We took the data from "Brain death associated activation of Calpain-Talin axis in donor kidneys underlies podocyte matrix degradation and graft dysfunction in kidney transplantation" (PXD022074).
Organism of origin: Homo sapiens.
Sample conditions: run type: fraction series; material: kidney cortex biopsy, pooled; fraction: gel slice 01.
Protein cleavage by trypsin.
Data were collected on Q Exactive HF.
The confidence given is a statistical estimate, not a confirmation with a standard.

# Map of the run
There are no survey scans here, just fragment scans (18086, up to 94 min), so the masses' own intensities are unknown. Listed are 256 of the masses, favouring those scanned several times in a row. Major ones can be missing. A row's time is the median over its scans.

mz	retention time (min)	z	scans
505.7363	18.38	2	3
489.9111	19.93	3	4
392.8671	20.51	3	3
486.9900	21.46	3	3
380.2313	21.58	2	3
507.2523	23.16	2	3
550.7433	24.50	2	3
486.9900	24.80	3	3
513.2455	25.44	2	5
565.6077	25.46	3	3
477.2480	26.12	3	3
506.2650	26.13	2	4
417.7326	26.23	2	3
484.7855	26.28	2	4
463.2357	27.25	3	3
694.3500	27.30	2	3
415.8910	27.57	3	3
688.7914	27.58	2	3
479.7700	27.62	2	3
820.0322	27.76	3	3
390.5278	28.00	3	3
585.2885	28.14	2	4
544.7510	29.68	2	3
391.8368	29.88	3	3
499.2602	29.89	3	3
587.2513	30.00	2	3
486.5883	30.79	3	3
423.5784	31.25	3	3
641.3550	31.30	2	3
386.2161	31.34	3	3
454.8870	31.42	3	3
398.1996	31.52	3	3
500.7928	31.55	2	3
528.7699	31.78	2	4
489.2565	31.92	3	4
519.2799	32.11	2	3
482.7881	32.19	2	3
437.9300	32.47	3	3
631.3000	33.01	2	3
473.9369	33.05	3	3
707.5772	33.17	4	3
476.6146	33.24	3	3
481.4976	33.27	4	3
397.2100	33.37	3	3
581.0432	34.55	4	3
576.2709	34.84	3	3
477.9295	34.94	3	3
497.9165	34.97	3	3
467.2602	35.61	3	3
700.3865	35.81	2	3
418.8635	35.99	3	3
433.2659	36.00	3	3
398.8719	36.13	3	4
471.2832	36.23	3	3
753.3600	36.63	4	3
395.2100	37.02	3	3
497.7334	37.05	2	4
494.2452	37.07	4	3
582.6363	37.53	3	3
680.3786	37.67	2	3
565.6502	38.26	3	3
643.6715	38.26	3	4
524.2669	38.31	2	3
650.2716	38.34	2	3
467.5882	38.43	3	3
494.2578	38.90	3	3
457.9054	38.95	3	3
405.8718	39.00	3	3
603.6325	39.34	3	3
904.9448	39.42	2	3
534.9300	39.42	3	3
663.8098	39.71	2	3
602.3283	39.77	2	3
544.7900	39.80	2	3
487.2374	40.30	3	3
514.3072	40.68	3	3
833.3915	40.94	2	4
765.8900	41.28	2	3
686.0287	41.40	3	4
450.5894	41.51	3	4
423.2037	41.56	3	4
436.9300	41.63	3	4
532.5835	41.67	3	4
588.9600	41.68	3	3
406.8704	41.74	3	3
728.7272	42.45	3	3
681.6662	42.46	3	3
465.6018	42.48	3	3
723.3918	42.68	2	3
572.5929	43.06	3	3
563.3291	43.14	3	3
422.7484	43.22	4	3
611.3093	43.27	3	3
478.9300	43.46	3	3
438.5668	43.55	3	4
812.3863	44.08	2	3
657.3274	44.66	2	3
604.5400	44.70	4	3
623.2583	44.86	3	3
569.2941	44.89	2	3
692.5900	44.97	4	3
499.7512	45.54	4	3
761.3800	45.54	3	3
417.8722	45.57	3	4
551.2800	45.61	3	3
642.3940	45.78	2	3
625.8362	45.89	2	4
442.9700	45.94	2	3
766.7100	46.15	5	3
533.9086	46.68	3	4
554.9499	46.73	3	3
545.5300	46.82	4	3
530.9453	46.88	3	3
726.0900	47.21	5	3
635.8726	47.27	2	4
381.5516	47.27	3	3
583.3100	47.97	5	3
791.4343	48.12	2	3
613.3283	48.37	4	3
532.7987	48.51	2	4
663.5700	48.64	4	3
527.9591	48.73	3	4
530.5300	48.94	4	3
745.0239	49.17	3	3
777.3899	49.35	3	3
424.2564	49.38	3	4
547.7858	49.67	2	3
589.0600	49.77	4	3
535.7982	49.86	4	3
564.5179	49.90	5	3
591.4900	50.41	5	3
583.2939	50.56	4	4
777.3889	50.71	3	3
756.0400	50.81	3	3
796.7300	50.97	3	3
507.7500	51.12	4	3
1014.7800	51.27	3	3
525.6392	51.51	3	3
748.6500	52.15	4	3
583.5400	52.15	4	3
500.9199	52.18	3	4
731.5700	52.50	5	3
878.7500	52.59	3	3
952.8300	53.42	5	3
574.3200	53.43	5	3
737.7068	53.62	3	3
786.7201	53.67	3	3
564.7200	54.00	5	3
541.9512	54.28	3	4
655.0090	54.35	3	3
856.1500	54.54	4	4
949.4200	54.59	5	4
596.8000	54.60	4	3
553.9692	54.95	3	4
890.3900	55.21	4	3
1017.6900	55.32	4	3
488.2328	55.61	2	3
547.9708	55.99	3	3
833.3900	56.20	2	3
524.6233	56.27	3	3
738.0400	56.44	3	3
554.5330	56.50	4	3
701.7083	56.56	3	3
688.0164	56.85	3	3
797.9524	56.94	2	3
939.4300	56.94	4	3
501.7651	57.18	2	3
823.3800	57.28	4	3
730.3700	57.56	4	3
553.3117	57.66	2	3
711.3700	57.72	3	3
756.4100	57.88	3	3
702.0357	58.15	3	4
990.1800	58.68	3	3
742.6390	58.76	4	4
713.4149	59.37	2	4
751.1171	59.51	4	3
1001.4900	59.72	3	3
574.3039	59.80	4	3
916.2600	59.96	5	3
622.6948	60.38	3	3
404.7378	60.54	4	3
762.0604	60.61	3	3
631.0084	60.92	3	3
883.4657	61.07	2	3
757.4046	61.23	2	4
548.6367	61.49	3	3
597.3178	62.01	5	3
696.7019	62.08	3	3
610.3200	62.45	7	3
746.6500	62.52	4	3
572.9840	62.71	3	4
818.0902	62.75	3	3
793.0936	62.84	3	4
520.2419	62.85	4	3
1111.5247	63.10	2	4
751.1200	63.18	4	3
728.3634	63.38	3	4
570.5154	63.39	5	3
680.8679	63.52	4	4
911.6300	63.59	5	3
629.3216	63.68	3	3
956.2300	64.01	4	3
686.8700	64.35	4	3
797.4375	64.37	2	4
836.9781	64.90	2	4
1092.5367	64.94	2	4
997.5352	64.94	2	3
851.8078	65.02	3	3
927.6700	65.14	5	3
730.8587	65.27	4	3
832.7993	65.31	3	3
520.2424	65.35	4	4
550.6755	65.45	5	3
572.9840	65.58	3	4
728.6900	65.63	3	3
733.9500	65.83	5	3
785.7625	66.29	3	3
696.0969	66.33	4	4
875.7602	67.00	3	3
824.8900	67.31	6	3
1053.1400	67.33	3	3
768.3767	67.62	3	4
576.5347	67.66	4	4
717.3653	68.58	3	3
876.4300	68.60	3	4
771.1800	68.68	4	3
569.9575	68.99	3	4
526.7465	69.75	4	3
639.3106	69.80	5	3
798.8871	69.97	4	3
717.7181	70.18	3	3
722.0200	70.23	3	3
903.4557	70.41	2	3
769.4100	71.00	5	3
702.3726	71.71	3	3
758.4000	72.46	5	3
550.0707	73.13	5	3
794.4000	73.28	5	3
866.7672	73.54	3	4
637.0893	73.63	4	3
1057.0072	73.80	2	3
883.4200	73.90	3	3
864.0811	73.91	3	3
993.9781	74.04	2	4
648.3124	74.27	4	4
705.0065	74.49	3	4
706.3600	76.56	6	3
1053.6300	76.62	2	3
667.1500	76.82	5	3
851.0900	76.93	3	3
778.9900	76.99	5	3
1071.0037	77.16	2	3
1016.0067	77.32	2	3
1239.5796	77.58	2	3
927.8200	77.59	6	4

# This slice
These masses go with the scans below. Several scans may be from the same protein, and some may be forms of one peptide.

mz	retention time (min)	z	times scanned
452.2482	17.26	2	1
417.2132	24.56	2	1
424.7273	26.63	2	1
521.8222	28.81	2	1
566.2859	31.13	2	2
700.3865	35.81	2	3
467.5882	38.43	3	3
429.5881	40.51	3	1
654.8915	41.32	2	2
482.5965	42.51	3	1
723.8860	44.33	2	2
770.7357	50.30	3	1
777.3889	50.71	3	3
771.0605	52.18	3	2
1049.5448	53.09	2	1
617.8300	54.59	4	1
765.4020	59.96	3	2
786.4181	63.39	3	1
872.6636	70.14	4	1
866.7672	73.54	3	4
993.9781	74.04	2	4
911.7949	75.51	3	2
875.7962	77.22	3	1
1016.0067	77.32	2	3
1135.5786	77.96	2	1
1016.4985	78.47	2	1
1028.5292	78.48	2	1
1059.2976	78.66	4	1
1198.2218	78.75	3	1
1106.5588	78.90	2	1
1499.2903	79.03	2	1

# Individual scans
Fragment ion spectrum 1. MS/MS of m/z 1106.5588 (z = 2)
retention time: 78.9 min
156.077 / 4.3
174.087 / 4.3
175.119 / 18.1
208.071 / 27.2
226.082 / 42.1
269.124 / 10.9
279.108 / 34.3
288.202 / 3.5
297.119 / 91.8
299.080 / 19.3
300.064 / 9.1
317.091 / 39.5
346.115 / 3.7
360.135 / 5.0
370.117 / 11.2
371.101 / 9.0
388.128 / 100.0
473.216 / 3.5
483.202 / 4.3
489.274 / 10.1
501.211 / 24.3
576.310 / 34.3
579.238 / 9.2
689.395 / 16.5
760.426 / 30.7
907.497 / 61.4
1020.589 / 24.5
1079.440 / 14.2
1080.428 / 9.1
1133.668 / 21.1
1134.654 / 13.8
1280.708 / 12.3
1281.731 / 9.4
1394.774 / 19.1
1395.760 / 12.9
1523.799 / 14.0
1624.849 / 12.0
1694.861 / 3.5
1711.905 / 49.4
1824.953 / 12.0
Best hit: [+42.0106]-NC[+57.0215]AISTENFLIFALSNSLR (80%)
From: Low-density lipoprotein receptor-related protein 2 (LRP2, P98164), if the peptide is right
Assigned peaks:
175.119 → y1
288.202 → y2
299.080 → b2-H2O
300.064 → b2-NH3
317.091 → b2
360.135 → a3
370.117 → b3-H2O
371.101 → b3-NH3
388.128 → b3
473.216 → a4
483.202 → b4-H2O
489.274 → y4
501.211 → b4
576.310 → y5
689.395 → y6
760.426 → y7
907.497 → y8
1020.589 → y9
1079.440 → b9
1133.668 → y10
1394.774 → y12
1523.799 → y13
1624.849 → y14
1694.861 → y15-NH3
1711.905 → y15
1824.953 → y16

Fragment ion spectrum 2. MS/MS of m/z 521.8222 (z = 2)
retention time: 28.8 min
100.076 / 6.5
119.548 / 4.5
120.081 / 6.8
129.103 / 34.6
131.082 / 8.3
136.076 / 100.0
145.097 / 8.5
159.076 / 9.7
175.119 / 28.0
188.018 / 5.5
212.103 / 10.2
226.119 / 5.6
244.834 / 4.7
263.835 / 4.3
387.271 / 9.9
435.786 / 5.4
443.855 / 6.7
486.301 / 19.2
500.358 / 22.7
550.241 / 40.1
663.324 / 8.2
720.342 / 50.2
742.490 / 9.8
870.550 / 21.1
Best hit: ATGANKIVLR (99%)
From: Low-density lipoprotein receptor-related protein 2 (LRP2, P98164)
Assigned peaks:
145.097 → a2
175.119 → y1
212.103 → b3-H2O
387.271 → y3
435.786 → y8(2+)
486.301 → y9(2+)
500.358 → y4
742.490 → y6
870.550 → y8

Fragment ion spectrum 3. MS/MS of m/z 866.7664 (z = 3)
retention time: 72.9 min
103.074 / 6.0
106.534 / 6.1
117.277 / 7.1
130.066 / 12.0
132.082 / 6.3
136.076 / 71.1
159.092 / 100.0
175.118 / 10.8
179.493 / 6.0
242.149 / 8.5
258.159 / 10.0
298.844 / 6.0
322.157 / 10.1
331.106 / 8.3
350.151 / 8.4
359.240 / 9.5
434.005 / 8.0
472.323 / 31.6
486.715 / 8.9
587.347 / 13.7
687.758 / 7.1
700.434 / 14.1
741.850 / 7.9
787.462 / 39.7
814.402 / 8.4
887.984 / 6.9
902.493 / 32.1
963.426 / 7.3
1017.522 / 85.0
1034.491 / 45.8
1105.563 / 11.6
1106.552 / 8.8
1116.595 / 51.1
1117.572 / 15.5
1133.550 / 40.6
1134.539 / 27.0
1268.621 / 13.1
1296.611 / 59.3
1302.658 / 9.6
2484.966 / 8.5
Best hit: GLAVDRSDGYVYWVDDSLDIIAR (99%)
From: Low-density lipoprotein receptor-related protein 2 (LRP2, P98164)
Assigned peaks:
136.076 → immonium Y
159.092 → immonium W
175.118 → y1
242.149 → b3
322.157 → int. YW-CO
350.151 → int. YW
359.240 → y3
472.323 → y4
587.347 → y5
700.434 → y6
741.850 → b13(2+)
787.462 → y7
814.402 → b8
902.493 → y8
1017.522 → y9
1034.491 → b10
1105.563 → a11
1116.595 → y10
1133.550 → b11
1268.621 → a12
1296.611 → b12
1302.658 → y11

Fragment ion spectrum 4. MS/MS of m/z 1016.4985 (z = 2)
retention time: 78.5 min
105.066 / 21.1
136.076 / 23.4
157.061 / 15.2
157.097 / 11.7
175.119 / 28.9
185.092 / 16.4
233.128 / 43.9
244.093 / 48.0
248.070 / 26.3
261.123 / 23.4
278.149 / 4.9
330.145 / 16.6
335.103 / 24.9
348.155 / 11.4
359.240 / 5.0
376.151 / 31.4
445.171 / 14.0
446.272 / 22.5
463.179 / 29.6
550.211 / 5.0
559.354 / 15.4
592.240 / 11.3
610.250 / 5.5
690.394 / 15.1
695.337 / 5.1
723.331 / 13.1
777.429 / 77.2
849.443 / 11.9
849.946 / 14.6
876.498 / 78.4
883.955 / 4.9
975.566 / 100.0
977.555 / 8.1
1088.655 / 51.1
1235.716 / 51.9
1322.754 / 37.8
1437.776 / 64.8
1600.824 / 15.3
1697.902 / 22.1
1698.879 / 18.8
Best hit: SC[+57.0215]SPYN[+0.9840]SFIVVSMLSAIR (99%)
From: Low-density lipoprotein receptor-related protein 2 (LRP2, P98164)
Assigned peaks:
136.076 → immonium Y
157.097 → int. SP-CO
175.119 → y1
185.092 → int. SP
233.128 → int. PY-CO
248.070 → b2
261.123 → int. PY
330.145 → int. SPY-H2O
335.103 → b3
348.155 → int. SPY
359.240 → y3
376.151 → int. PYN[+0.9840]
446.272 → y4
463.179 → int. SPYN[+0.9840]
559.354 → y5
610.250 → int. PYN[+0.9840]SF
690.394 → y6
723.331 → int. PYN[+0.9840]SFI
777.429 → y7
849.443 → y15(2+)
849.946 → y15(2+) isotope
876.498 → y8
883.955 → y16-H2O(2+)
975.566 → y9
1088.655 → y10
1235.716 → y11
1322.754 → y12
1437.776 → y13
1600.824 → y14
1697.902 → y15

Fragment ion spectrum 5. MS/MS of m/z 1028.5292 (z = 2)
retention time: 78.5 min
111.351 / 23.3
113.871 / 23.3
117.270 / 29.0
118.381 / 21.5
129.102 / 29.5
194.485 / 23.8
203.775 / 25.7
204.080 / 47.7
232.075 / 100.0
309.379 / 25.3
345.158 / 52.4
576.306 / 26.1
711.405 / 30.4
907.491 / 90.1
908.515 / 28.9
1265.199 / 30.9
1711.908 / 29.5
Best hit: C[+57.0215]AISTENFLIFALSNSLR (60%)
From: Low-density lipoprotein receptor-related protein 2 (LRP2, P98164), if the peptide is right
Assigned peaks:
204.080 → a2
232.075 → b2
345.158 → b3
576.306 → y5
907.491 → y8
1711.908 → y15

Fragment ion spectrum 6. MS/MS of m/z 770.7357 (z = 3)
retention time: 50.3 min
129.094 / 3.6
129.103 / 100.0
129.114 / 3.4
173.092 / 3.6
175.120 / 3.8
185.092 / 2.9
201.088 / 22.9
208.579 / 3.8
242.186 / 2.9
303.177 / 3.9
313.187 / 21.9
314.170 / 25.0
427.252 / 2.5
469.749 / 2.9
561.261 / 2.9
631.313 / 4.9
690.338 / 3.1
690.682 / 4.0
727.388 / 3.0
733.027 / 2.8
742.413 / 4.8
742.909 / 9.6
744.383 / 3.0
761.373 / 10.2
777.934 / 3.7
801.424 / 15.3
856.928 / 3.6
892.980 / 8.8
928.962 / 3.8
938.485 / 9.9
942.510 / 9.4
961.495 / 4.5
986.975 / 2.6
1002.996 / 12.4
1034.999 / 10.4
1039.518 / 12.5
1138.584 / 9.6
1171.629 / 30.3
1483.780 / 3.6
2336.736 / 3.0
Best hit: IKPDGSSLM[+15.9949]NIVTHGIGENGVR (90%)
From: Low-density lipoprotein receptor-related protein 2 (LRP2, P98164)
Assigned peaks:
129.114 → immonium R
175.120 → y1
242.186 → b2
469.749 → y9(2+)
631.313 → y6
690.338 → y20(3+)
801.424 → y8
856.928 → y16(2+)
928.962 → y18(2+)
938.485 → y9
1034.999 → y20(2+)
1039.518 → y10
1138.584 → y11

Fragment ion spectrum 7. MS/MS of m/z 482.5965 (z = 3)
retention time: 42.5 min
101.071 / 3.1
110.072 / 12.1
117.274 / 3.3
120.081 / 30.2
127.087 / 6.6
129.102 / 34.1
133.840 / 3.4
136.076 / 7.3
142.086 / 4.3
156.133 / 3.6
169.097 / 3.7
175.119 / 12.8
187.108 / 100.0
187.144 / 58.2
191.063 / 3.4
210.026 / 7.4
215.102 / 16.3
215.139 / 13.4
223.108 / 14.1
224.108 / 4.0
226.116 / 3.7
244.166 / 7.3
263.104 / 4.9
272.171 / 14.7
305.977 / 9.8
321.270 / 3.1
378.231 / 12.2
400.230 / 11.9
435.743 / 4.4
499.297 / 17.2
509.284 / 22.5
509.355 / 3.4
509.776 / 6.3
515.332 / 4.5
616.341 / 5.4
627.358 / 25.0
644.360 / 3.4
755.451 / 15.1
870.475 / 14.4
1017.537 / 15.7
Best hit: DVTIFDKQVQPR (99%)
From: Low-density lipoprotein receptor-related protein 2 (LRP2, P98164)
Assigned peaks:
101.071 → immonium Q
120.081 → immonium F
175.119 → y1
187.108 → a2
187.144 → int. TI-CO
215.102 → b2
215.139 → int. TI
226.116 → int. QP
263.104 → int. FD
272.171 → y2
378.231 → y6(2+)
400.230 → y3
435.743 → y7(2+)
499.297 → y4
509.284 → y8(2+)
616.341 → y10(2+)
627.358 → y5
755.451 → y6
870.475 → y7
1017.537 → y8

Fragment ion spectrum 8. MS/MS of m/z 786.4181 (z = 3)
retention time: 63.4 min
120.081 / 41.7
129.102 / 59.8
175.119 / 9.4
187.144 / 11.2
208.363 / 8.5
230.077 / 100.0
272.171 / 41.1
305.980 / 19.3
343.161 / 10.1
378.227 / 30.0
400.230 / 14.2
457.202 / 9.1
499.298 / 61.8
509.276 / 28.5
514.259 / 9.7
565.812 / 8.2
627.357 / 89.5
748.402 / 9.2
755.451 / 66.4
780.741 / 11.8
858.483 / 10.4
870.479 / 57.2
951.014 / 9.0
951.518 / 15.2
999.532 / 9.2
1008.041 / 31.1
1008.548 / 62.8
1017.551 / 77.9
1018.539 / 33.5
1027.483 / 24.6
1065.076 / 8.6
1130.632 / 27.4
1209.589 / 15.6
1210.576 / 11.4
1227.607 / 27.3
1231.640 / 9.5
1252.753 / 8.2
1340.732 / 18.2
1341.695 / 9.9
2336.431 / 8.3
Against scan 7, the neutral mass is about 911.46 Da heavier. Recurring here: scan 7's y3, y4, y5, y6, y6(2+), y7, y8 and y8(2+).
Best hit: DNINWLRDVTIFDKQVQPR (99%)
From: Low-density lipoprotein receptor-related protein 2 (LRP2, P98164)
Assigned peaks:
120.081 → immonium F
175.119 → y1
230.077 → b2
272.171 → y2
343.161 → b3
378.227 → y6(2+)
400.230 → y3
457.202 → b4
499.298 → y4
509.276 → y8(2+)
565.812 → y9(2+)
627.357 → y5
755.451 → y6
780.741 → parent-NH3(3+)
870.479 → y7
951.014 → y15(2+)
951.518 → y15(2+) isotope
999.532 → y8-H2O
1008.041 → y16(2+)
1008.548 → y16(2+) isotope
1017.551 → y8
1027.483 → b8
1130.632 → y9
1209.589 → b10-H2O
1210.576 → b10-NH3
1227.607 → b10

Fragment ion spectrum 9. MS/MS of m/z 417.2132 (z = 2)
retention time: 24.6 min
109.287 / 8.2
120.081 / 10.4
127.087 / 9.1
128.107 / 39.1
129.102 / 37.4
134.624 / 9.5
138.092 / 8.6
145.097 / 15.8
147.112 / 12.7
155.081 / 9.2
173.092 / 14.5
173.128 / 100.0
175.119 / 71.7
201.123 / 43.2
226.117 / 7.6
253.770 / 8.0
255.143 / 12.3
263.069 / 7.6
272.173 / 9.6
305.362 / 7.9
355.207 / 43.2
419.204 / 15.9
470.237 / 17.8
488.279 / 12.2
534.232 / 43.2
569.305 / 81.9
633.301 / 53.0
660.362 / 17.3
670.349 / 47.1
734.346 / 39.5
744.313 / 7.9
Best hit: VTVDM[+15.9949]PR (99%)
From: Low-density lipoprotein receptor-related protein 2 (LRP2, P98164)
Assigned peaks:
173.128 → a2
175.119 → y1
201.123 → b2
255.143 → y2-NH3
263.069 → int. DM[+15.9949]
272.173 → y2
355.207 → y3-CH4SO
419.204 → y3
470.237 → y4-CH4SO
534.232 → y4
569.305 → y5-CH4SO
633.301 → y5
670.349 → y6-CH4SO
734.346 → y6

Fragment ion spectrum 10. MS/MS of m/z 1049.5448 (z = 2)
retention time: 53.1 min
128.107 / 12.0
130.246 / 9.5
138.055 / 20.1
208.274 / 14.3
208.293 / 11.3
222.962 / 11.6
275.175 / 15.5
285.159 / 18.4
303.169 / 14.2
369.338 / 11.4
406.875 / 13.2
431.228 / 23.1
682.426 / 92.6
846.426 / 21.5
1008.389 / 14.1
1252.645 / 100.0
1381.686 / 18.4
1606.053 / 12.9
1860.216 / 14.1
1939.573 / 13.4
Best hit: [+42.0106]-IFQASKEPENTEPPTVIR (35%)
From: Low-density lipoprotein receptor-related protein 2 (LRP2, P98164), if the peptide is right
Assigned peaks:
128.107 → a1
275.175 → a2
285.159 → b2-H2O
303.169 → b2
431.228 → b3
682.426 → y6
846.426 → b7
1252.645 → y11
1381.686 → y12

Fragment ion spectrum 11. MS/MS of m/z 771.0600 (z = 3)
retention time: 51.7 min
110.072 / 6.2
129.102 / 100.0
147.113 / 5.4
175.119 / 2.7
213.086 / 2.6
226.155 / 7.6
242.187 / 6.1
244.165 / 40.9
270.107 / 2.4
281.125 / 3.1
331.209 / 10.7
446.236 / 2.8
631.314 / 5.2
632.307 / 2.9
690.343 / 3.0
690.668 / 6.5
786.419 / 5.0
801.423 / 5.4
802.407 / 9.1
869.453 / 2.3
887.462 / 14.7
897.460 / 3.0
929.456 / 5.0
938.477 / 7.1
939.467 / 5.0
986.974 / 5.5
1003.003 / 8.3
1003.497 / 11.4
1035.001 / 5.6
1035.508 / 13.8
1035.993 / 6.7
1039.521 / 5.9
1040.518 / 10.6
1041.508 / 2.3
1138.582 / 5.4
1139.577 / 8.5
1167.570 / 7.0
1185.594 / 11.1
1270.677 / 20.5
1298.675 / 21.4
Against scan 6, this peptide measures about 0.97 Da heavier. The peaks in common include scan 6's b2 and y1. Shifted by that mass, divided by the ion's charge: scan 6's y8 to 802.407, y9 to 939.467, y11 to 1139.577, y18(2+) to 929.456, y20(2+) to 1035.508.
Best hit: IKPDGSSLM[+15.9949]NIVTHGIGEN[+0.9840]GVR (95%)
From: Low-density lipoprotein receptor-related protein 2 (LRP2, P98164)
Assigned peaks:
110.072 → immonium H
175.119 → y1
242.187 → b2
270.107 → int. PDG
331.209 → y3
446.236 → y4
632.307 → y6
690.668 → y20(3+)
802.407 → y8
897.460 → y18-CH4SO(2+)
929.456 → y18(2+)
939.467 → y9
986.974 → y19(2+)
1003.497 → y20-CH4SO(2+)
1035.508 → y20(2+)
1040.518 → y10
1041.508 → b10-H2O
1139.577 → y11

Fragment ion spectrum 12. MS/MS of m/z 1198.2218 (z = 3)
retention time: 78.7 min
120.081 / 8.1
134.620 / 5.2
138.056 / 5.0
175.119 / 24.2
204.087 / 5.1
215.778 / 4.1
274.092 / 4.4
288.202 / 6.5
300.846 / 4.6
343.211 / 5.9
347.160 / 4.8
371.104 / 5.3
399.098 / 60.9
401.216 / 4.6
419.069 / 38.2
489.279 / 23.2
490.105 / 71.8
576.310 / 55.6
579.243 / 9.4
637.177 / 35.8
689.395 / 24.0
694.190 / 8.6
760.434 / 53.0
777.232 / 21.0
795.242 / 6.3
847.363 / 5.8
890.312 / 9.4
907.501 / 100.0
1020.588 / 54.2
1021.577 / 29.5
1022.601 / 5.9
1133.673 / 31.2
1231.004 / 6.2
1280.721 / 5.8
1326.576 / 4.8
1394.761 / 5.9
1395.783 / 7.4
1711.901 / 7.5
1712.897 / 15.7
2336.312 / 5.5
Best hit: C[+39.9949]DC[+57.0215]AFGTLQSDGKNC[+57.0215]AISTENFLIFALSNSLR (75%)
From: Low-density lipoprotein receptor-related protein 2 (LRP2, P98164), if the peptide is right
Assigned peaks:
120.081 → immonium F
175.119 → y1
288.202 → y2
419.069 → b3
489.279 → y4
490.105 → b4
576.310 → y5
637.177 → b5
689.395 → y6
694.190 → b6
760.434 → y7
777.232 → b7-H2O
795.242 → b7
890.312 → b8-H2O
907.501 → y8
1020.588 → y9
1133.673 → y10
1280.721 → y11
1394.761 → y12
1711.901 → y15

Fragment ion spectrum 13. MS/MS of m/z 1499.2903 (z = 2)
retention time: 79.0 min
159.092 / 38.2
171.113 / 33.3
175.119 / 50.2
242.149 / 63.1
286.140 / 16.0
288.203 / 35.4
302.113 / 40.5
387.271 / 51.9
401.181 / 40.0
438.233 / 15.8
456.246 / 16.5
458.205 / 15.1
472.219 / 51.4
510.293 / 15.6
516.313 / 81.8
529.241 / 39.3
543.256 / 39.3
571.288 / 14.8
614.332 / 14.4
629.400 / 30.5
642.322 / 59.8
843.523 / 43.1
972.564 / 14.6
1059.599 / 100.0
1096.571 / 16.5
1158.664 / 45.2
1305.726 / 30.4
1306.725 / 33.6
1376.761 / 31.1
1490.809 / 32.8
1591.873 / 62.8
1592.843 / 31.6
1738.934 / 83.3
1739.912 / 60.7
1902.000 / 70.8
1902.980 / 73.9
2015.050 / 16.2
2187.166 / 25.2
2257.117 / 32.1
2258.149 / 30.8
Best hit: GIAVDWVAGNLYFTNAFVSETLIEVLR (99%)
From: Low-density lipoprotein receptor-related protein 2 (LRP2, P98164)
Assigned peaks:
159.092 → immonium W
171.113 → b2
175.119 → y1
242.149 → b3
286.140 → int. AVD
288.203 → y2
302.113 → int. DW
387.271 → y3
401.181 → int. VDW
438.233 → b5-H2O
456.246 → b5
472.219 → int. AVDW
516.313 → y4
614.332 → a6
629.400 → y5
642.322 → b6
843.523 → y7
972.564 → y8
1059.599 → y9
1096.571 → b11
1158.664 → y10
1305.726 → y11
1306.725 → y11 isotope
1376.761 → y12
1490.809 → y13
1591.873 → y14
1738.934 → y15
1902.000 → y16
2015.050 → y17

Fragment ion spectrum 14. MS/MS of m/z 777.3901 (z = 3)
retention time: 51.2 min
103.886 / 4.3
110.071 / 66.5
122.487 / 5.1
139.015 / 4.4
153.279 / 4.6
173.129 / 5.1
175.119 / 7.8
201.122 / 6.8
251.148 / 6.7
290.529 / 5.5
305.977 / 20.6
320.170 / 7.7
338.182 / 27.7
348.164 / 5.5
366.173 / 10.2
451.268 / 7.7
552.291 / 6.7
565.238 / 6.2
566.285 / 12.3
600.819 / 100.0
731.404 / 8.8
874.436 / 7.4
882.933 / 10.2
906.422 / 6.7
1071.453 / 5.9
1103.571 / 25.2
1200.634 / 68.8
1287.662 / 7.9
Best hit: SLHLDPENHSPPFQTINVER (99%)
From: Low-density lipoprotein receptor-related protein 2 (LRP2, P98164)
Assigned peaks:
110.071 → immonium H
173.129 → a2
175.119 → y1
201.122 → b2
251.148 → int. LH
320.170 → b3-H2O
338.182 → b3
366.173 → int. HLD
451.268 → b4
552.291 → y9(2+)
565.238 → int. PENHS
566.285 → b5
600.819 → y10(2+)
731.404 → y6
874.436 → y15-NH3(2+)
882.933 → y15(2+)
906.422 → b8
1103.571 → y9
1200.634 → y10
1287.662 → y11

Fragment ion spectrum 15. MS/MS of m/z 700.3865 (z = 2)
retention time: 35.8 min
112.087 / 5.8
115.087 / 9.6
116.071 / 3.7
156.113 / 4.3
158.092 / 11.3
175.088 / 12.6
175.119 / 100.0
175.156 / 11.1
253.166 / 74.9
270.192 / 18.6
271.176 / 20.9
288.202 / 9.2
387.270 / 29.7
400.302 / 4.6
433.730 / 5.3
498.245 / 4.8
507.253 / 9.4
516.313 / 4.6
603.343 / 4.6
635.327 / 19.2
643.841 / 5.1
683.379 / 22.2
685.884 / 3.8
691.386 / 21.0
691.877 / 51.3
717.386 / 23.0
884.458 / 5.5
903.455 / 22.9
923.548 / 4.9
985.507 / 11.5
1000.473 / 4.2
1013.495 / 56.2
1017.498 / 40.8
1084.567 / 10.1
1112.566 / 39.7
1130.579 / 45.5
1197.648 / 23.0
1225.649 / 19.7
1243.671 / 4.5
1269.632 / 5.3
Best hit: IRINGENSEVIR (99%)
From: Low-density lipoprotein receptor-related protein 2 (LRP2, P98164)
Assigned peaks:
112.087 → immonium R-NH3
158.092 → y1-NH3
175.119 → y1
253.166 → b2-NH3
270.192 → b2
271.176 → y2-NH3
288.202 → y2
387.270 → y3
433.730 → b8-H2O(2+)
498.245 → b9-H2O(2+)
507.253 → b9(2+)
516.313 → y4
603.343 → y5
635.327 → y11-NH3(2+)
643.841 → y11(2+)
683.379 → b6
691.386 → parent-H2O(2+)
691.877 → parent-NH3(2+)
717.386 → y6
884.458 → b8
903.455 → y8
985.507 → a9
1000.473 → y9-NH3
1013.495 → b9
1017.498 → y9
1084.567 → a10
1112.566 → b10
1130.579 → y10
1197.648 → a11
1225.649 → b11

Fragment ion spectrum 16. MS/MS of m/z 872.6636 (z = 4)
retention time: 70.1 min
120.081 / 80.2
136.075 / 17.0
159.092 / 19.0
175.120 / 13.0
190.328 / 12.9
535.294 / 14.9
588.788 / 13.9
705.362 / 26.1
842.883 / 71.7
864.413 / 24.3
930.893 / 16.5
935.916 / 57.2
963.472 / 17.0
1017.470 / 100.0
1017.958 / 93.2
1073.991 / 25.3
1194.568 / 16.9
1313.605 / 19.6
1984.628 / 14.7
Best hit: NALHVDVDVSSGFIYWC[+57.0215]DFSSSVASDNAIRR (90%)
From: Low-density lipoprotein receptor-related protein 2 (LRP2, P98164)
Assigned peaks:
120.081 → immonium F
136.075 → immonium Y
159.092 → immonium W
175.120 → y1
535.294 → b5
588.788 → b12-H2O(2+)
705.362 → y13(2+)
842.883 → y15(2+)
864.413 → b8
935.916 → y16(2+)
963.472 → b9
1017.470 → y17(2+)
1073.991 → y18(2+)
1194.568 → b12

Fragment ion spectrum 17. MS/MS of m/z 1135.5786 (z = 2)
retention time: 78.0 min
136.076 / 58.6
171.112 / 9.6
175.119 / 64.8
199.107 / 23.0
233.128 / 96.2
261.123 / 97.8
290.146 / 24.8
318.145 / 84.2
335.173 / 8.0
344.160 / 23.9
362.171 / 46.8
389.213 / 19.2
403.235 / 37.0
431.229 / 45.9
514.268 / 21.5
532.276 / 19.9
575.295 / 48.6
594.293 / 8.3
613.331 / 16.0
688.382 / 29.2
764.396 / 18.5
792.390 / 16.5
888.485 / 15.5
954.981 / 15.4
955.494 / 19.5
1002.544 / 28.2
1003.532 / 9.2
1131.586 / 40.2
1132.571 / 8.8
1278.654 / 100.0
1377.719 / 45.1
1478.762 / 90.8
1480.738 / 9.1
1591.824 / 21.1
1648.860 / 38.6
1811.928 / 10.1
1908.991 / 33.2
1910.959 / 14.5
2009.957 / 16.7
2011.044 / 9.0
Best hit: YPTPYGITVFENSIIWVDR (99%)
From: Low-density lipoprotein receptor-related protein 2 (LRP2, P98164)
Assigned peaks:
136.076 → immonium Y
171.112 → int. GI
175.119 → y1
199.107 → int. PT
233.128 → a2
261.123 → b2
290.146 → y2
318.145 → int. PYG
344.160 → b3-H2O
362.171 → b3
389.213 → y3
431.229 → int. PYGI
514.268 → int. IWVD
532.276 → int. PYGIT
575.295 → y4
688.382 → y5
764.396 → a7
792.390 → b7
888.485 → y7
954.981 → y16(2+)
1002.544 → y8
1131.586 → y9
1278.654 → y10
1377.719 → y11
1478.762 → y12
1591.824 → y13
1648.860 → y14
1811.928 → y15
1908.991 → y16

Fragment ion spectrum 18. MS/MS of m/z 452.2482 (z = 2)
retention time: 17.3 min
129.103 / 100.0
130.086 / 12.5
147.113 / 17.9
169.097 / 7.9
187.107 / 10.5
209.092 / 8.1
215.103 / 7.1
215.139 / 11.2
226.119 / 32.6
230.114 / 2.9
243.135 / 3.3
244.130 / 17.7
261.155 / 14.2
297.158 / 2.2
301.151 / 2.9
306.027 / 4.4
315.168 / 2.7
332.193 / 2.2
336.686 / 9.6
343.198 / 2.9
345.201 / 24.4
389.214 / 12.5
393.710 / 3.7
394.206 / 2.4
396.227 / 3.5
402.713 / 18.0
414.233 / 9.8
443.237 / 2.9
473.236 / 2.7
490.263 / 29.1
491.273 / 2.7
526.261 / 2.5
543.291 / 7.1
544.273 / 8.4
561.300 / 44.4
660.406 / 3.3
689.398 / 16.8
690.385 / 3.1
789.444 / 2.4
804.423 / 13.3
Best hit: VDKATGANK (99%)
From: Low-density lipoprotein receptor-related protein 2 (LRP2, P98164)
Assigned peaks:
129.103 → y1-H2O
130.086 → y1-NH3
147.113 → y1
187.107 → a2
215.103 → b2
230.114 → int. ATG
244.130 → y2-NH3
261.155 → y2
301.151 → int. ATGA
315.168 → y3-NH3
332.193 → y3
336.686 → y7-NH3(2+)
343.198 → b3
345.201 → y7(2+)
389.214 → y4
393.710 → y8-H2O(2+)
394.206 → y8-NH3(2+)
396.227 → b4-H2O
402.713 → y8(2+)
414.233 → b4
443.237 → parent-H2O(2+)
473.236 → y5-NH3
490.263 → y5
543.291 → y6-H2O
544.273 → y6-NH3
561.300 → y6
689.398 → y7
804.423 → y8

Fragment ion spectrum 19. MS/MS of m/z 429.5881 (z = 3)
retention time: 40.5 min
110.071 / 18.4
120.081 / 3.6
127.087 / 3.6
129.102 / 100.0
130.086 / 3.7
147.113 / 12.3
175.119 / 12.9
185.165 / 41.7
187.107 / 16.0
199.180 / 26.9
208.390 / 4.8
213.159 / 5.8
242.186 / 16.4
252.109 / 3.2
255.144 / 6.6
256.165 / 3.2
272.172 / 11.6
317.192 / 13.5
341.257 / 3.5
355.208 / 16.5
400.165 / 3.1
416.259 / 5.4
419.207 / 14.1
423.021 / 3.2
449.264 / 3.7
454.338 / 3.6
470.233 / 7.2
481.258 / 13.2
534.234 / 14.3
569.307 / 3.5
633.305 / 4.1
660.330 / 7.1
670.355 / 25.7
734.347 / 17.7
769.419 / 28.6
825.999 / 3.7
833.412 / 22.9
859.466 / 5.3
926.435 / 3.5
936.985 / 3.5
Against scan 9, this peptide measures about 453.33 Da heavier. The peaks in common include that scan's y1, y2, y3, y4, y5 and y6.
Best hit: VLLKVTVDM[+15.9949]PR (99%)
From: Low-density lipoprotein receptor-related protein 2 (LRP2, P98164)
Assigned peaks:
175.119 → y1
185.165 → a2
213.159 → b2
255.144 → y2-NH3
272.172 → y2
341.257 → int. LKV
355.208 → y3-CH4SO
419.207 → y3
449.264 → y8-CH4SO(2+)
454.338 → b4
470.233 → y4-CH4SO
481.258 → y8(2+)
534.234 → y4
569.307 → y5-CH4SO
633.305 → y5
670.355 → y6-CH4SO
734.347 → y6
769.419 → y7-CH4SO
833.412 → y7
Looks chimeric with: LIDVNHYAKDEVAAR, charge 4, m/z 429.23; its peaks: y3 317.192, y4 416.259, y6 660.330, y8 859.466

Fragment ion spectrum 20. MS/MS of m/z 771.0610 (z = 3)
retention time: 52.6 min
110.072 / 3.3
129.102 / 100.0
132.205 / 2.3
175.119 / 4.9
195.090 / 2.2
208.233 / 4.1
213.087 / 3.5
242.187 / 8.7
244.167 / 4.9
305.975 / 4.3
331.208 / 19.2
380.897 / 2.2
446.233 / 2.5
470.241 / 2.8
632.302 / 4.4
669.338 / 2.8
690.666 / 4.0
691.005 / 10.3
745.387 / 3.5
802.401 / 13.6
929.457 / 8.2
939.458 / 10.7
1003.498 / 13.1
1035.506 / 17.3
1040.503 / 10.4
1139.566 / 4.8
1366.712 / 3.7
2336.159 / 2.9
Same precursor as scan 11. Recurring here: that scan's y6, y8, y9, y10, y11, y18(2+), y20(2+) and y20(3+).
Best hit: IKPDGSSLM[+15.9949]NIVTHGIGEN[+0.9840]GVR (98%)
From: Low-density lipoprotein receptor-related protein 2 (LRP2, P98164)
Assigned peaks:
110.072 → immonium H
175.119 → y1
213.087 → int. PD
242.187 → b2
331.208 → y3
446.233 → y4
470.241 → y9(2+)
632.302 → y6
690.666 → y20(3+)
745.387 → y7
802.401 → y8
929.457 → y18(2+)
939.458 → y9
1003.498 → y20-CH4SO(2+)
1035.506 → y20(2+)
1040.503 → y10
1139.566 → y11
1366.712 → y13

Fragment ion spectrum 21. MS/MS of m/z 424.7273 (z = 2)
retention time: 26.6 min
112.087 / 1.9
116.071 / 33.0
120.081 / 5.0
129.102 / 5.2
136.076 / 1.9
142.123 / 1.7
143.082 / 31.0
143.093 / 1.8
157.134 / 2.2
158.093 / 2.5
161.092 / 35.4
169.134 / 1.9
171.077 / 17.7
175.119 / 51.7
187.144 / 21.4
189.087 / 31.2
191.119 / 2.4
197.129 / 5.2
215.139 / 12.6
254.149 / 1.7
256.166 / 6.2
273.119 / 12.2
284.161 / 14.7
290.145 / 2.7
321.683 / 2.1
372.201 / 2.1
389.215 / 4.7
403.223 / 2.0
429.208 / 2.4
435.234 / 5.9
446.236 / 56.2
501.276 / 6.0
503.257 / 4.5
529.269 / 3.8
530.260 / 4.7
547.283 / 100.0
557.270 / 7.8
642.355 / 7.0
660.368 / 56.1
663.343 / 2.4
Best hit: STLTGVDR (99%)
From: Low-density lipoprotein receptor-related protein 2 (LRP2, P98164)
Assigned peaks:
112.087 → immonium R-NH3
158.093 → y1-NH3
161.092 → a2
171.077 → b2-H2O
175.119 → y1
187.144 → int. TL-CO
189.087 → b2
197.129 → int. TL-H2O
215.139 → int. TL
273.119 → y2-NH3
284.161 → b3-H2O
290.145 → y2
321.683 → y6-H2O(2+)
389.215 → y3
403.223 → b4
429.208 → y4-NH3
446.236 → y4
529.269 → y5-H2O
530.260 → y5-NH3
547.283 → y5
642.355 → y6-H2O
660.368 → y6

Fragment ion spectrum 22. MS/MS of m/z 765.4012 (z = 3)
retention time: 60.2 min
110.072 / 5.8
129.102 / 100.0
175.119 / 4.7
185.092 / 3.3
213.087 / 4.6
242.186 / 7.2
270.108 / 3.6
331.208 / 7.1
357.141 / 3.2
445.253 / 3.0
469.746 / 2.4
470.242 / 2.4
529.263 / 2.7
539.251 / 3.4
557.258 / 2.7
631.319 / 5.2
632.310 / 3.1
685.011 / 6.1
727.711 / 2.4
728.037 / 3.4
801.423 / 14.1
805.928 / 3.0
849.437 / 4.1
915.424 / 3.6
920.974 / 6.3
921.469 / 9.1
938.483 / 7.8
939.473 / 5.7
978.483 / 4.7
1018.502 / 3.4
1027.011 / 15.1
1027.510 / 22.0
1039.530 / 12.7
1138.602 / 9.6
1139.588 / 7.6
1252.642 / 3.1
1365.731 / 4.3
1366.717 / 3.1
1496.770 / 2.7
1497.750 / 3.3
Compared with scan 6, the neutral mass is about 16.00 Da lighter. The peaks in common include scan 6's b2, y1, y6, y8, y9, y9(2+), y10 and y11. Shifted by that mass, divided by the ion's charge: scan 6's y18(2+) to 920.974, y20(2+) to 1027.011, y20(3+) to 685.011.
Best hit: IKPDGSSLMNIVTHGIGENGVR (99%)
From: Low-density lipoprotein receptor-related protein 2 (LRP2, P98164)
Assigned peaks:
110.072 → immonium H
175.119 → y1
185.092 → int. PD-CO
213.087 → int. PD
242.186 → b2
270.108 → int. PDG
331.208 → y3
357.141 → int. PDGS
445.253 → y4
469.746 → y9(2+)
557.258 → int. PDGSSL
631.319 → y6
685.011 → y20(3+)
727.711 → y21(3+)
801.423 → y8
920.974 → y18(2+)
921.469 → y18(2+) isotope
938.483 → y9
978.483 → y19(2+)
1018.502 → y20-NH3(2+)
1027.011 → y20(2+)
1027.510 → y20(2+) isotope
1039.530 → y10
1138.602 → y11
1139.588 → b11-NH3
1365.731 → y13
1496.770 → y14

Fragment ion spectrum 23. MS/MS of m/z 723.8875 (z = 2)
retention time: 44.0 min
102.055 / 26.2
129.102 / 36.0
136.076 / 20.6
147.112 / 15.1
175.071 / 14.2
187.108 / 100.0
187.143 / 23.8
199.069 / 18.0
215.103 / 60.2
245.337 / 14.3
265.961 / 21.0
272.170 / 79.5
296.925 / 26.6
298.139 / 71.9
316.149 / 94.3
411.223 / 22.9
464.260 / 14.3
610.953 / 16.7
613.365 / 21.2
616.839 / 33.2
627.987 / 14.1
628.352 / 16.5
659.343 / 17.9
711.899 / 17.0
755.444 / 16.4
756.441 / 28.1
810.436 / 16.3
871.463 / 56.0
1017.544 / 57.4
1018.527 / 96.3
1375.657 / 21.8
Compared with scan 7, the neutral mass is about 0.99 Da heavier. Shared peaks include scan 7's b2 and y2. Shifted by that mass, divided by the ion's charge: scan 7's y5 to 628.352, y6 to 756.441, y7 to 871.463, y8 to 1018.527, y10(2+) to 616.839.
Best hit: DVTIFDKQVQ[+0.9840]PR (70%) or DVTIFDKQ[+0.9840]VQPR (25%)
The site of the modification is ambiguous.
From: Low-density lipoprotein receptor-related protein 2 (LRP2, P98164)
Assigned peaks under the best match:
187.108 → a2
215.103 → b2
272.170 → y2
298.139 → b3-H2O
316.149 → b3
411.223 → b4-H2O
616.839 → y10(2+)
628.352 → y5
756.441 → y6
871.463 → y7
1018.527 → y8

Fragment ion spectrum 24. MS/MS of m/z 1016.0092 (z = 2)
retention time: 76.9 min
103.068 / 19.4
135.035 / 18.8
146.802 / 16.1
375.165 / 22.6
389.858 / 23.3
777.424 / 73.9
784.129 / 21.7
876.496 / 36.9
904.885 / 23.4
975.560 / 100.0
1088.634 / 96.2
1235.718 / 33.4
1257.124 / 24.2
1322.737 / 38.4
Against scan 4, the neutral mass is about 0.98 Da lighter. Shared peaks include that scan's y7, y8, y9, y10, y11 and y12.
Best hit: SC[+57.0215]SPYNSFIVVSMLSAIR (90%)
From: Low-density lipoprotein receptor-related protein 2 (LRP2, P98164)
Assigned peaks:
375.165 → int. PYN
777.424 → y7
876.496 → y8
975.560 → y9
1088.634 → y10
1235.718 → y11
1322.737 → y12

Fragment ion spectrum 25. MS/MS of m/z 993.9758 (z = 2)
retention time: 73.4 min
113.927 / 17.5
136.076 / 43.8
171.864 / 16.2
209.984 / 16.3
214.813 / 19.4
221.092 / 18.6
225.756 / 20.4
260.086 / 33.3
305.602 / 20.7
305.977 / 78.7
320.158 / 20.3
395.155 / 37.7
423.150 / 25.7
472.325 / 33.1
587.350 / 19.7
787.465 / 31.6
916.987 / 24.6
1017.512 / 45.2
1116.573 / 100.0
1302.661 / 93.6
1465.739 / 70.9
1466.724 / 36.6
Against scan 3, this peptide measures about 611.34 Da lighter. Shared peaks include that scan's y4, y5, y7, y9, y10 and y11. Moved by the same mass: that scan's b10 to 423.150 (b4 here).
Best hit: SDGYVYWVDDSLDIIAR (99%)
From: Low-density lipoprotein receptor-related protein 2 (LRP2, P98164)
Assigned peaks:
136.076 → immonium Y
221.092 → int. GY
260.086 → b3
320.158 → int. GYV
395.155 → a4
423.150 → b4
472.325 → y4
587.350 → y5
787.465 → y7
1017.512 → y9
1116.573 → y10
1302.661 → y11
1465.739 → y12

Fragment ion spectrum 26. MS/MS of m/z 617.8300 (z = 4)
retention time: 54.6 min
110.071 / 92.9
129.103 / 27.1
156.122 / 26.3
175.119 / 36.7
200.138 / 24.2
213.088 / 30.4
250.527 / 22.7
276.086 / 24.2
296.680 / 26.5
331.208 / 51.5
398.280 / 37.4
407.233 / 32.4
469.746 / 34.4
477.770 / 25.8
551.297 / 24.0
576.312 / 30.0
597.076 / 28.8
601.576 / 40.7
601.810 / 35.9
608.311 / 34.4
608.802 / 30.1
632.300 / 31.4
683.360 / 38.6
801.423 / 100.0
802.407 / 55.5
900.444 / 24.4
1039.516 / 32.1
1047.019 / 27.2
Best hit: RIKPDGSSLM[+15.9949]NIVTHGIGENGVR isolated at M+2 (65%) or RIKPDGSSLM[+15.9949]NIVTHGIGEN[+0.9840]GVR isolated at M+1 (20%)
Deamidation and a 13C precursor both add about 1 Da.
From: Low-density lipoprotein receptor-related protein 2 (LRP2, P98164)
Assigned peaks under the best match:
110.071 → immonium H
175.119 → y1
213.088 → int. PD
296.680 → b5-H2O(2+)
331.208 → y3
398.280 → b3
469.746 → y9(2+)
477.770 → b9(2+)
551.297 → b10(2+)
608.311 → b11(2+)
683.360 → y13(2+)
801.423 → y8
900.444 → y17(2+)
1039.516 → y10

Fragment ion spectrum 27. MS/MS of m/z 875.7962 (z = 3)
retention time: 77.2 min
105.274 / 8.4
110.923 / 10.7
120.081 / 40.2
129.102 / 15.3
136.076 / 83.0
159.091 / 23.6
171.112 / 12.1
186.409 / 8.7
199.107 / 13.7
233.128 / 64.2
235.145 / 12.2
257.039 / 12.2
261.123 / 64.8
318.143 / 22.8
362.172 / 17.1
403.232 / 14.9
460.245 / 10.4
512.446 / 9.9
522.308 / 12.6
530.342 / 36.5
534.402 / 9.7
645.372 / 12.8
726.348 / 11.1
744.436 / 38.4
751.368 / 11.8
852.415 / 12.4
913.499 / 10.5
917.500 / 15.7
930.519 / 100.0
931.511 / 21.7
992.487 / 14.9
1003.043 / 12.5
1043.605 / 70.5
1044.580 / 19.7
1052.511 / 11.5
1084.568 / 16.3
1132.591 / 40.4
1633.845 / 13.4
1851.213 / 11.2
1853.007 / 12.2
Against scan 17, the neutral mass is about 355.22 Da heavier. Shared peaks include scan 17's b2 and b3. Shifted by that mass: scan 17's y1 to 530.342 (y4 here), y2 to 645.372 (y5 here), y3 to 744.436 (y6 here), y4 to 930.519 (y7 here), y5 to 1043.605 (y8 here).
Best hit: YPTPYGITVFENSIIWVDRNLK (90%)
From: Low-density lipoprotein receptor-related protein 2 (LRP2, P98164)
Assigned peaks:
120.081 → immonium F
129.102 → y1-H2O
136.076 → immonium Y
159.091 → immonium W
171.112 → int. GI
199.107 → int. PT
233.128 → a2
261.123 → b2
318.143 → int. PYG
362.172 → b3
522.308 → y8(2+)
530.342 → y4
645.372 → y5
744.436 → y6
913.499 → y7-NH3
917.500 → y15(2+)
930.519 → y7
1043.605 → y8
1132.591 → y19(2+)
1633.845 → y13

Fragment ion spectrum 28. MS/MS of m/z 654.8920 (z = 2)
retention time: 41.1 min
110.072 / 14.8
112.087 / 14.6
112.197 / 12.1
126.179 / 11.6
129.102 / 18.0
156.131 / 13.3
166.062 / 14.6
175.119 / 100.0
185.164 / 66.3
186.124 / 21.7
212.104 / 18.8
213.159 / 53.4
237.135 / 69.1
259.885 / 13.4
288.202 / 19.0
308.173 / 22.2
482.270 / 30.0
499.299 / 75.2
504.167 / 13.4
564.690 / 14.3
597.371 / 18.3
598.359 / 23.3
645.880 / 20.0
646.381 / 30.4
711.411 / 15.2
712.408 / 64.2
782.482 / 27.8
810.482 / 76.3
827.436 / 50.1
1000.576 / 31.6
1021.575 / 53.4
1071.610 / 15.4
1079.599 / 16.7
Best hit: IVLRDNVPNLR (99%)
From: Low-density lipoprotein receptor-related protein 2 (LRP2, P98164)
Assigned peaks:
112.087 → immonium R-NH3
175.119 → y1
185.164 → a2
212.104 → int. PN
213.159 → b2
288.202 → y2
482.270 → y4-NH3
499.299 → y4
597.371 → b5
645.880 → parent-H2O(2+)
646.381 → parent-NH3(2+)
711.411 → b6
712.408 → y6
782.482 → a7
810.482 → b7
827.436 → y7
1021.575 → b9
1079.599 → y9-NH3

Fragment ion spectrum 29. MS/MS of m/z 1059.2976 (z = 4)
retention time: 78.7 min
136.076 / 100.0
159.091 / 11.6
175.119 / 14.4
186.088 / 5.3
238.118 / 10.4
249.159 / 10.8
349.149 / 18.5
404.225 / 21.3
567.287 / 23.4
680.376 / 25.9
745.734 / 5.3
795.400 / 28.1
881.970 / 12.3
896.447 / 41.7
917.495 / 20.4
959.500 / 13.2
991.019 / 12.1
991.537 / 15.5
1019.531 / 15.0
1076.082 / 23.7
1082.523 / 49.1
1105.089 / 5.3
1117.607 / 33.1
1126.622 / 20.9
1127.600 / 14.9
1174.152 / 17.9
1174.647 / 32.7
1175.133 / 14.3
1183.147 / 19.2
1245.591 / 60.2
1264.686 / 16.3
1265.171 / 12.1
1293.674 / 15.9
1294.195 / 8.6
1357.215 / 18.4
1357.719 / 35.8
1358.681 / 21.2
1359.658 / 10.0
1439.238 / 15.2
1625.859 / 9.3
Best hit: STLTGVDREVIVNAAVHAFGLTLYGQYIYWTDLYTQR (99%)
From: Low-density lipoprotein receptor-related protein 2 (LRP2, P98164)
Assigned peaks:
136.076 → immonium Y
159.091 → immonium W
175.119 → y1
186.088 → int. NA
349.149 → int. YGQ
404.225 → y3
567.287 → y4
680.376 → y5
795.400 → y6
881.970 → b17(2+)
896.447 → y7
917.495 → b18(2+)
959.500 → b27(3+)
991.019 → b19(2+)
1019.531 → b20(2+)
1076.082 → b21(2+)
1082.523 → y8
1117.607 → b22-H2O(2+)
1126.622 → b22(2+)
1174.152 → b23-H2O(2+)
1174.647 → b23-NH3(2+)
1183.147 → b23(2+)
1245.591 → y9
1264.686 → b24(2+)
1357.215 → b26(2+)
1357.719 → b26(2+) isotope
1358.681 → y10
1625.859 → b16

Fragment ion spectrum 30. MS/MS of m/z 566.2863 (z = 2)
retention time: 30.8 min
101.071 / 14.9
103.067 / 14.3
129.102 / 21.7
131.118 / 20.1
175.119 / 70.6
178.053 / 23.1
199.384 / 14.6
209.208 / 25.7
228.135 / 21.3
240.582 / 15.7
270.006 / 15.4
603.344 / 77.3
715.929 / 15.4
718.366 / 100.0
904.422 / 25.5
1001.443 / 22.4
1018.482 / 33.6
Best hit: INGEN[+0.9840]SEVIR (99%)
From: Low-density lipoprotein receptor-related protein 2 (LRP2, P98164)
Assigned peaks:
175.119 → y1
228.135 → b2
603.344 → y5
718.366 → y6
904.422 → y8
1001.443 → y9-NH3
1018.482 → y9

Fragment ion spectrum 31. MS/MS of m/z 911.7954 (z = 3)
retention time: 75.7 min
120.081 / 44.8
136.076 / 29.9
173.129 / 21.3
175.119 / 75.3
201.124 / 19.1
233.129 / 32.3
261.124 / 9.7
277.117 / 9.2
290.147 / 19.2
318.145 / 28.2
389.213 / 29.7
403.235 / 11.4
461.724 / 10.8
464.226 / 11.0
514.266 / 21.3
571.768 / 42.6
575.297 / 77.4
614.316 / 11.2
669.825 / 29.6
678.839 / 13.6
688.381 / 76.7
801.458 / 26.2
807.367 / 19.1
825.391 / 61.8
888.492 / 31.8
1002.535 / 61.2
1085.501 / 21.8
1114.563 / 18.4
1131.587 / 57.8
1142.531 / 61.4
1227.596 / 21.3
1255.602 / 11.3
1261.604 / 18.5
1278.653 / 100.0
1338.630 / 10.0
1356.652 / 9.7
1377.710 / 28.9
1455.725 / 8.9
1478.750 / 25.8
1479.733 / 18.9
Relative to scan 17, this peptide measures about 463.22 Da heavier. Shared peaks include scan 17's y4, y5, y7, y8, y9, y10, y11 and y12. Shifted by that mass: scan 17's b3 to 825.391 (b7 here), b7 to 1255.602 (b11 here).
Best hit: YGSRYPTPYGITVFENSIIWVDR (99%)
From: Low-density lipoprotein receptor-related protein 2 (LRP2, P98164)
Assigned peaks:
120.081 → immonium F
136.076 → immonium Y
173.129 → int. TV-CO
175.119 → y1
201.124 → int. TV
233.129 → int. YP-CO
261.124 → int. YP
277.117 → int. FE
290.147 → y2
318.145 → int. PYG
389.213 → y3
461.724 → b8(2+)
464.226 → b4
514.266 → int. IWVD
571.768 → b10(2+)
575.297 → y4
669.825 → b12-H2O(2+)
678.839 → b12(2+)
688.381 → y5
801.458 → y6
807.367 → b7-H2O
825.391 → b7
888.492 → y7
1002.535 → y8
1085.501 → b9
1114.563 → y9-NH3
1131.587 → y9
1142.531 → b10
1255.602 → b11
1261.604 → y10-NH3
1278.653 → y10
1338.630 → b12-H2O
1356.652 → b12
1377.710 → y11
1455.725 → b13
1478.750 → y12

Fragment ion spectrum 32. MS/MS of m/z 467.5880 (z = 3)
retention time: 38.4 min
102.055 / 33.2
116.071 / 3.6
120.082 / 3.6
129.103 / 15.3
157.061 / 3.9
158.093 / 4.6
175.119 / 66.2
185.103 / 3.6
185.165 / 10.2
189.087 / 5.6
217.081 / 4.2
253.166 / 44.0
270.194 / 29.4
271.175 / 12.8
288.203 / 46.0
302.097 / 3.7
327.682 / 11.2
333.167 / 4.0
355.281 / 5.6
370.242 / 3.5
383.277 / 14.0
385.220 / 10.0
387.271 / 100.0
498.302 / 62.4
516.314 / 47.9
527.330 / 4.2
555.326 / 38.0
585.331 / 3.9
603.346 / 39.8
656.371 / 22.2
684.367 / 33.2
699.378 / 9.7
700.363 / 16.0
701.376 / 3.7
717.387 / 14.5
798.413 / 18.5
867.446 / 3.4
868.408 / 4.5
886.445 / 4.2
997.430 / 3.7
Relative to scan 15, the neutral mass is about 0.98 Da heavier. Shared peaks include scan 15's b2, y1, y2, y3, y4, y5 and y6. Moved by the same mass: that scan's b6 to 684.367.
Best hit: IRIN[+0.9840]GENSEVIR (99%)
From: Low-density lipoprotein receptor-related protein 2 (LRP2, P98164)
Assigned peaks:
102.055 → immonium E
158.093 → y1-NH3
175.119 → y1
189.087 → int. SE-CO
217.081 → int. SE
253.166 → b2-NH3
270.194 → b2
271.175 → y2-NH3
288.203 → y2
302.097 → int. N[+0.9840]GE
355.281 → a3
370.242 → y3-NH3
383.277 → b3
385.220 → int. RIN[+0.9840]
387.271 → y3
498.302 → b4
516.314 → y4
527.330 → a5
555.326 → b5
585.331 → y5-H2O
603.346 → y5
656.371 → a6
684.367 → b6
699.378 → y6-H2O
700.363 → y6-NH3
717.387 → y6
798.413 → b7
868.408 → b8-NH3

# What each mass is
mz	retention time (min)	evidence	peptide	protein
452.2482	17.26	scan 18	VDKATGANK	LRP2
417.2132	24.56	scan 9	VTVDM[+15.9949]PR	LRP2
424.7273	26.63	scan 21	STLTGVDR	LRP2
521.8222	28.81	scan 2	ATGANKIVLR	LRP2
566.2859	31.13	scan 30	INGEN[+0.9840]SEVIR	LRP2
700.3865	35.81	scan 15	IRINGENSEVIR	LRP2
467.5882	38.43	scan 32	IRIN[+0.9840]GENSEVIR	LRP2
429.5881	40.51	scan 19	VLLKVTVDM[+15.9949]PR	LRP2
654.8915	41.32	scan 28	IVLRDNVPNLR	LRP2
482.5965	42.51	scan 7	DVTIFDKQVQPR	LRP2
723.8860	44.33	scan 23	DVTIFDKQVQ[+0.9840]PR (site uncertain)	LRP2
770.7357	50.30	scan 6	IKPDGSSLM[+15.9949]NIVTHGIGENGVR	LRP2
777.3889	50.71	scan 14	SLHLDPENHSPPFQTINVER	LRP2
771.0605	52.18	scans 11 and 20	IKPDGSSLM[+15.9949]NIVTHGIGEN[+0.9840]GVR	LRP2
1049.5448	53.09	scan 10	[+42.0106]-IFQASKEPENTEPPTVIR (only a guess)	LRP2, if the peptide is right
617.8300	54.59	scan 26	RIKPDGSSLM[+15.9949]NIVTHGIGENGVR isolated at M+2 (uncertain)	LRP2
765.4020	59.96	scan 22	IKPDGSSLMNIVTHGIGENGVR	LRP2
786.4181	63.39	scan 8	DNINWLRDVTIFDKQVQPR	LRP2
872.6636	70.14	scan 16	NALHVDVDVSSGFIYWC[+57.0215]DFSSSVASDNAIRR	LRP2
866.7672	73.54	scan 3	GLAVDRSDGYVYWVDDSLDIIAR	LRP2
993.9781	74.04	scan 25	SDGYVYWVDDSLDIIAR	LRP2
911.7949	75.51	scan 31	YGSRYPTPYGITVFENSIIWVDR	LRP2
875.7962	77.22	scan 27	YPTPYGITVFENSIIWVDRNLK	LRP2
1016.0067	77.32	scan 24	SC[+57.0215]SPYNSFIVVSMLSAIR	LRP2
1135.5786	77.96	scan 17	YPTPYGITVFENSIIWVDR	LRP2
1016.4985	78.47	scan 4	SC[+57.0215]SPYN[+0.9840]SFIVVSMLSAIR	LRP2
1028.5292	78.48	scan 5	C[+57.0215]AISTENFLIFALSNSLR (uncertain)	LRP2, if the peptide is right
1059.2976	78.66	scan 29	STLTGVDREVIVNAAVHAFGLTLYGQYIYWTDLYTQR	LRP2
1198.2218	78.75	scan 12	C[+39.9949]DC[+57.0215]AFGTLQSDGKNC[+57.0215]AISTENFLIFALSNSLR (uncertain)	LRP2, if the peptide is right
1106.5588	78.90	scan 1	[+42.0106]-NC[+57.0215]AISTENFLIFALSNSLR (uncertain)	LRP2, if the peptide is right
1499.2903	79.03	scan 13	GIAVDWVAGNLYFTNAFVSETLIEVLR	LRP2

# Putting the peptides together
- Scans 2, 3, 4, 6, 7, 8, 9, 11, 13, 14, 15, 16, 17, 18, 19, 20, 21, 22, 23, 24, 25, 26, 27, 28, 29, 30, 31 and 32: 22 peptides of Low-density lipoprotein receptor-related protein 2 (LRP2, P98164). These scans cover residues 1986-2005, 2057-2074, 2096-2175, 2183-2193, 2238-2298, 2318-2336, 2400-2419 and 2578-2614 of its 4655 residues. Scans 1, 5, 10 and 12 may belong here too.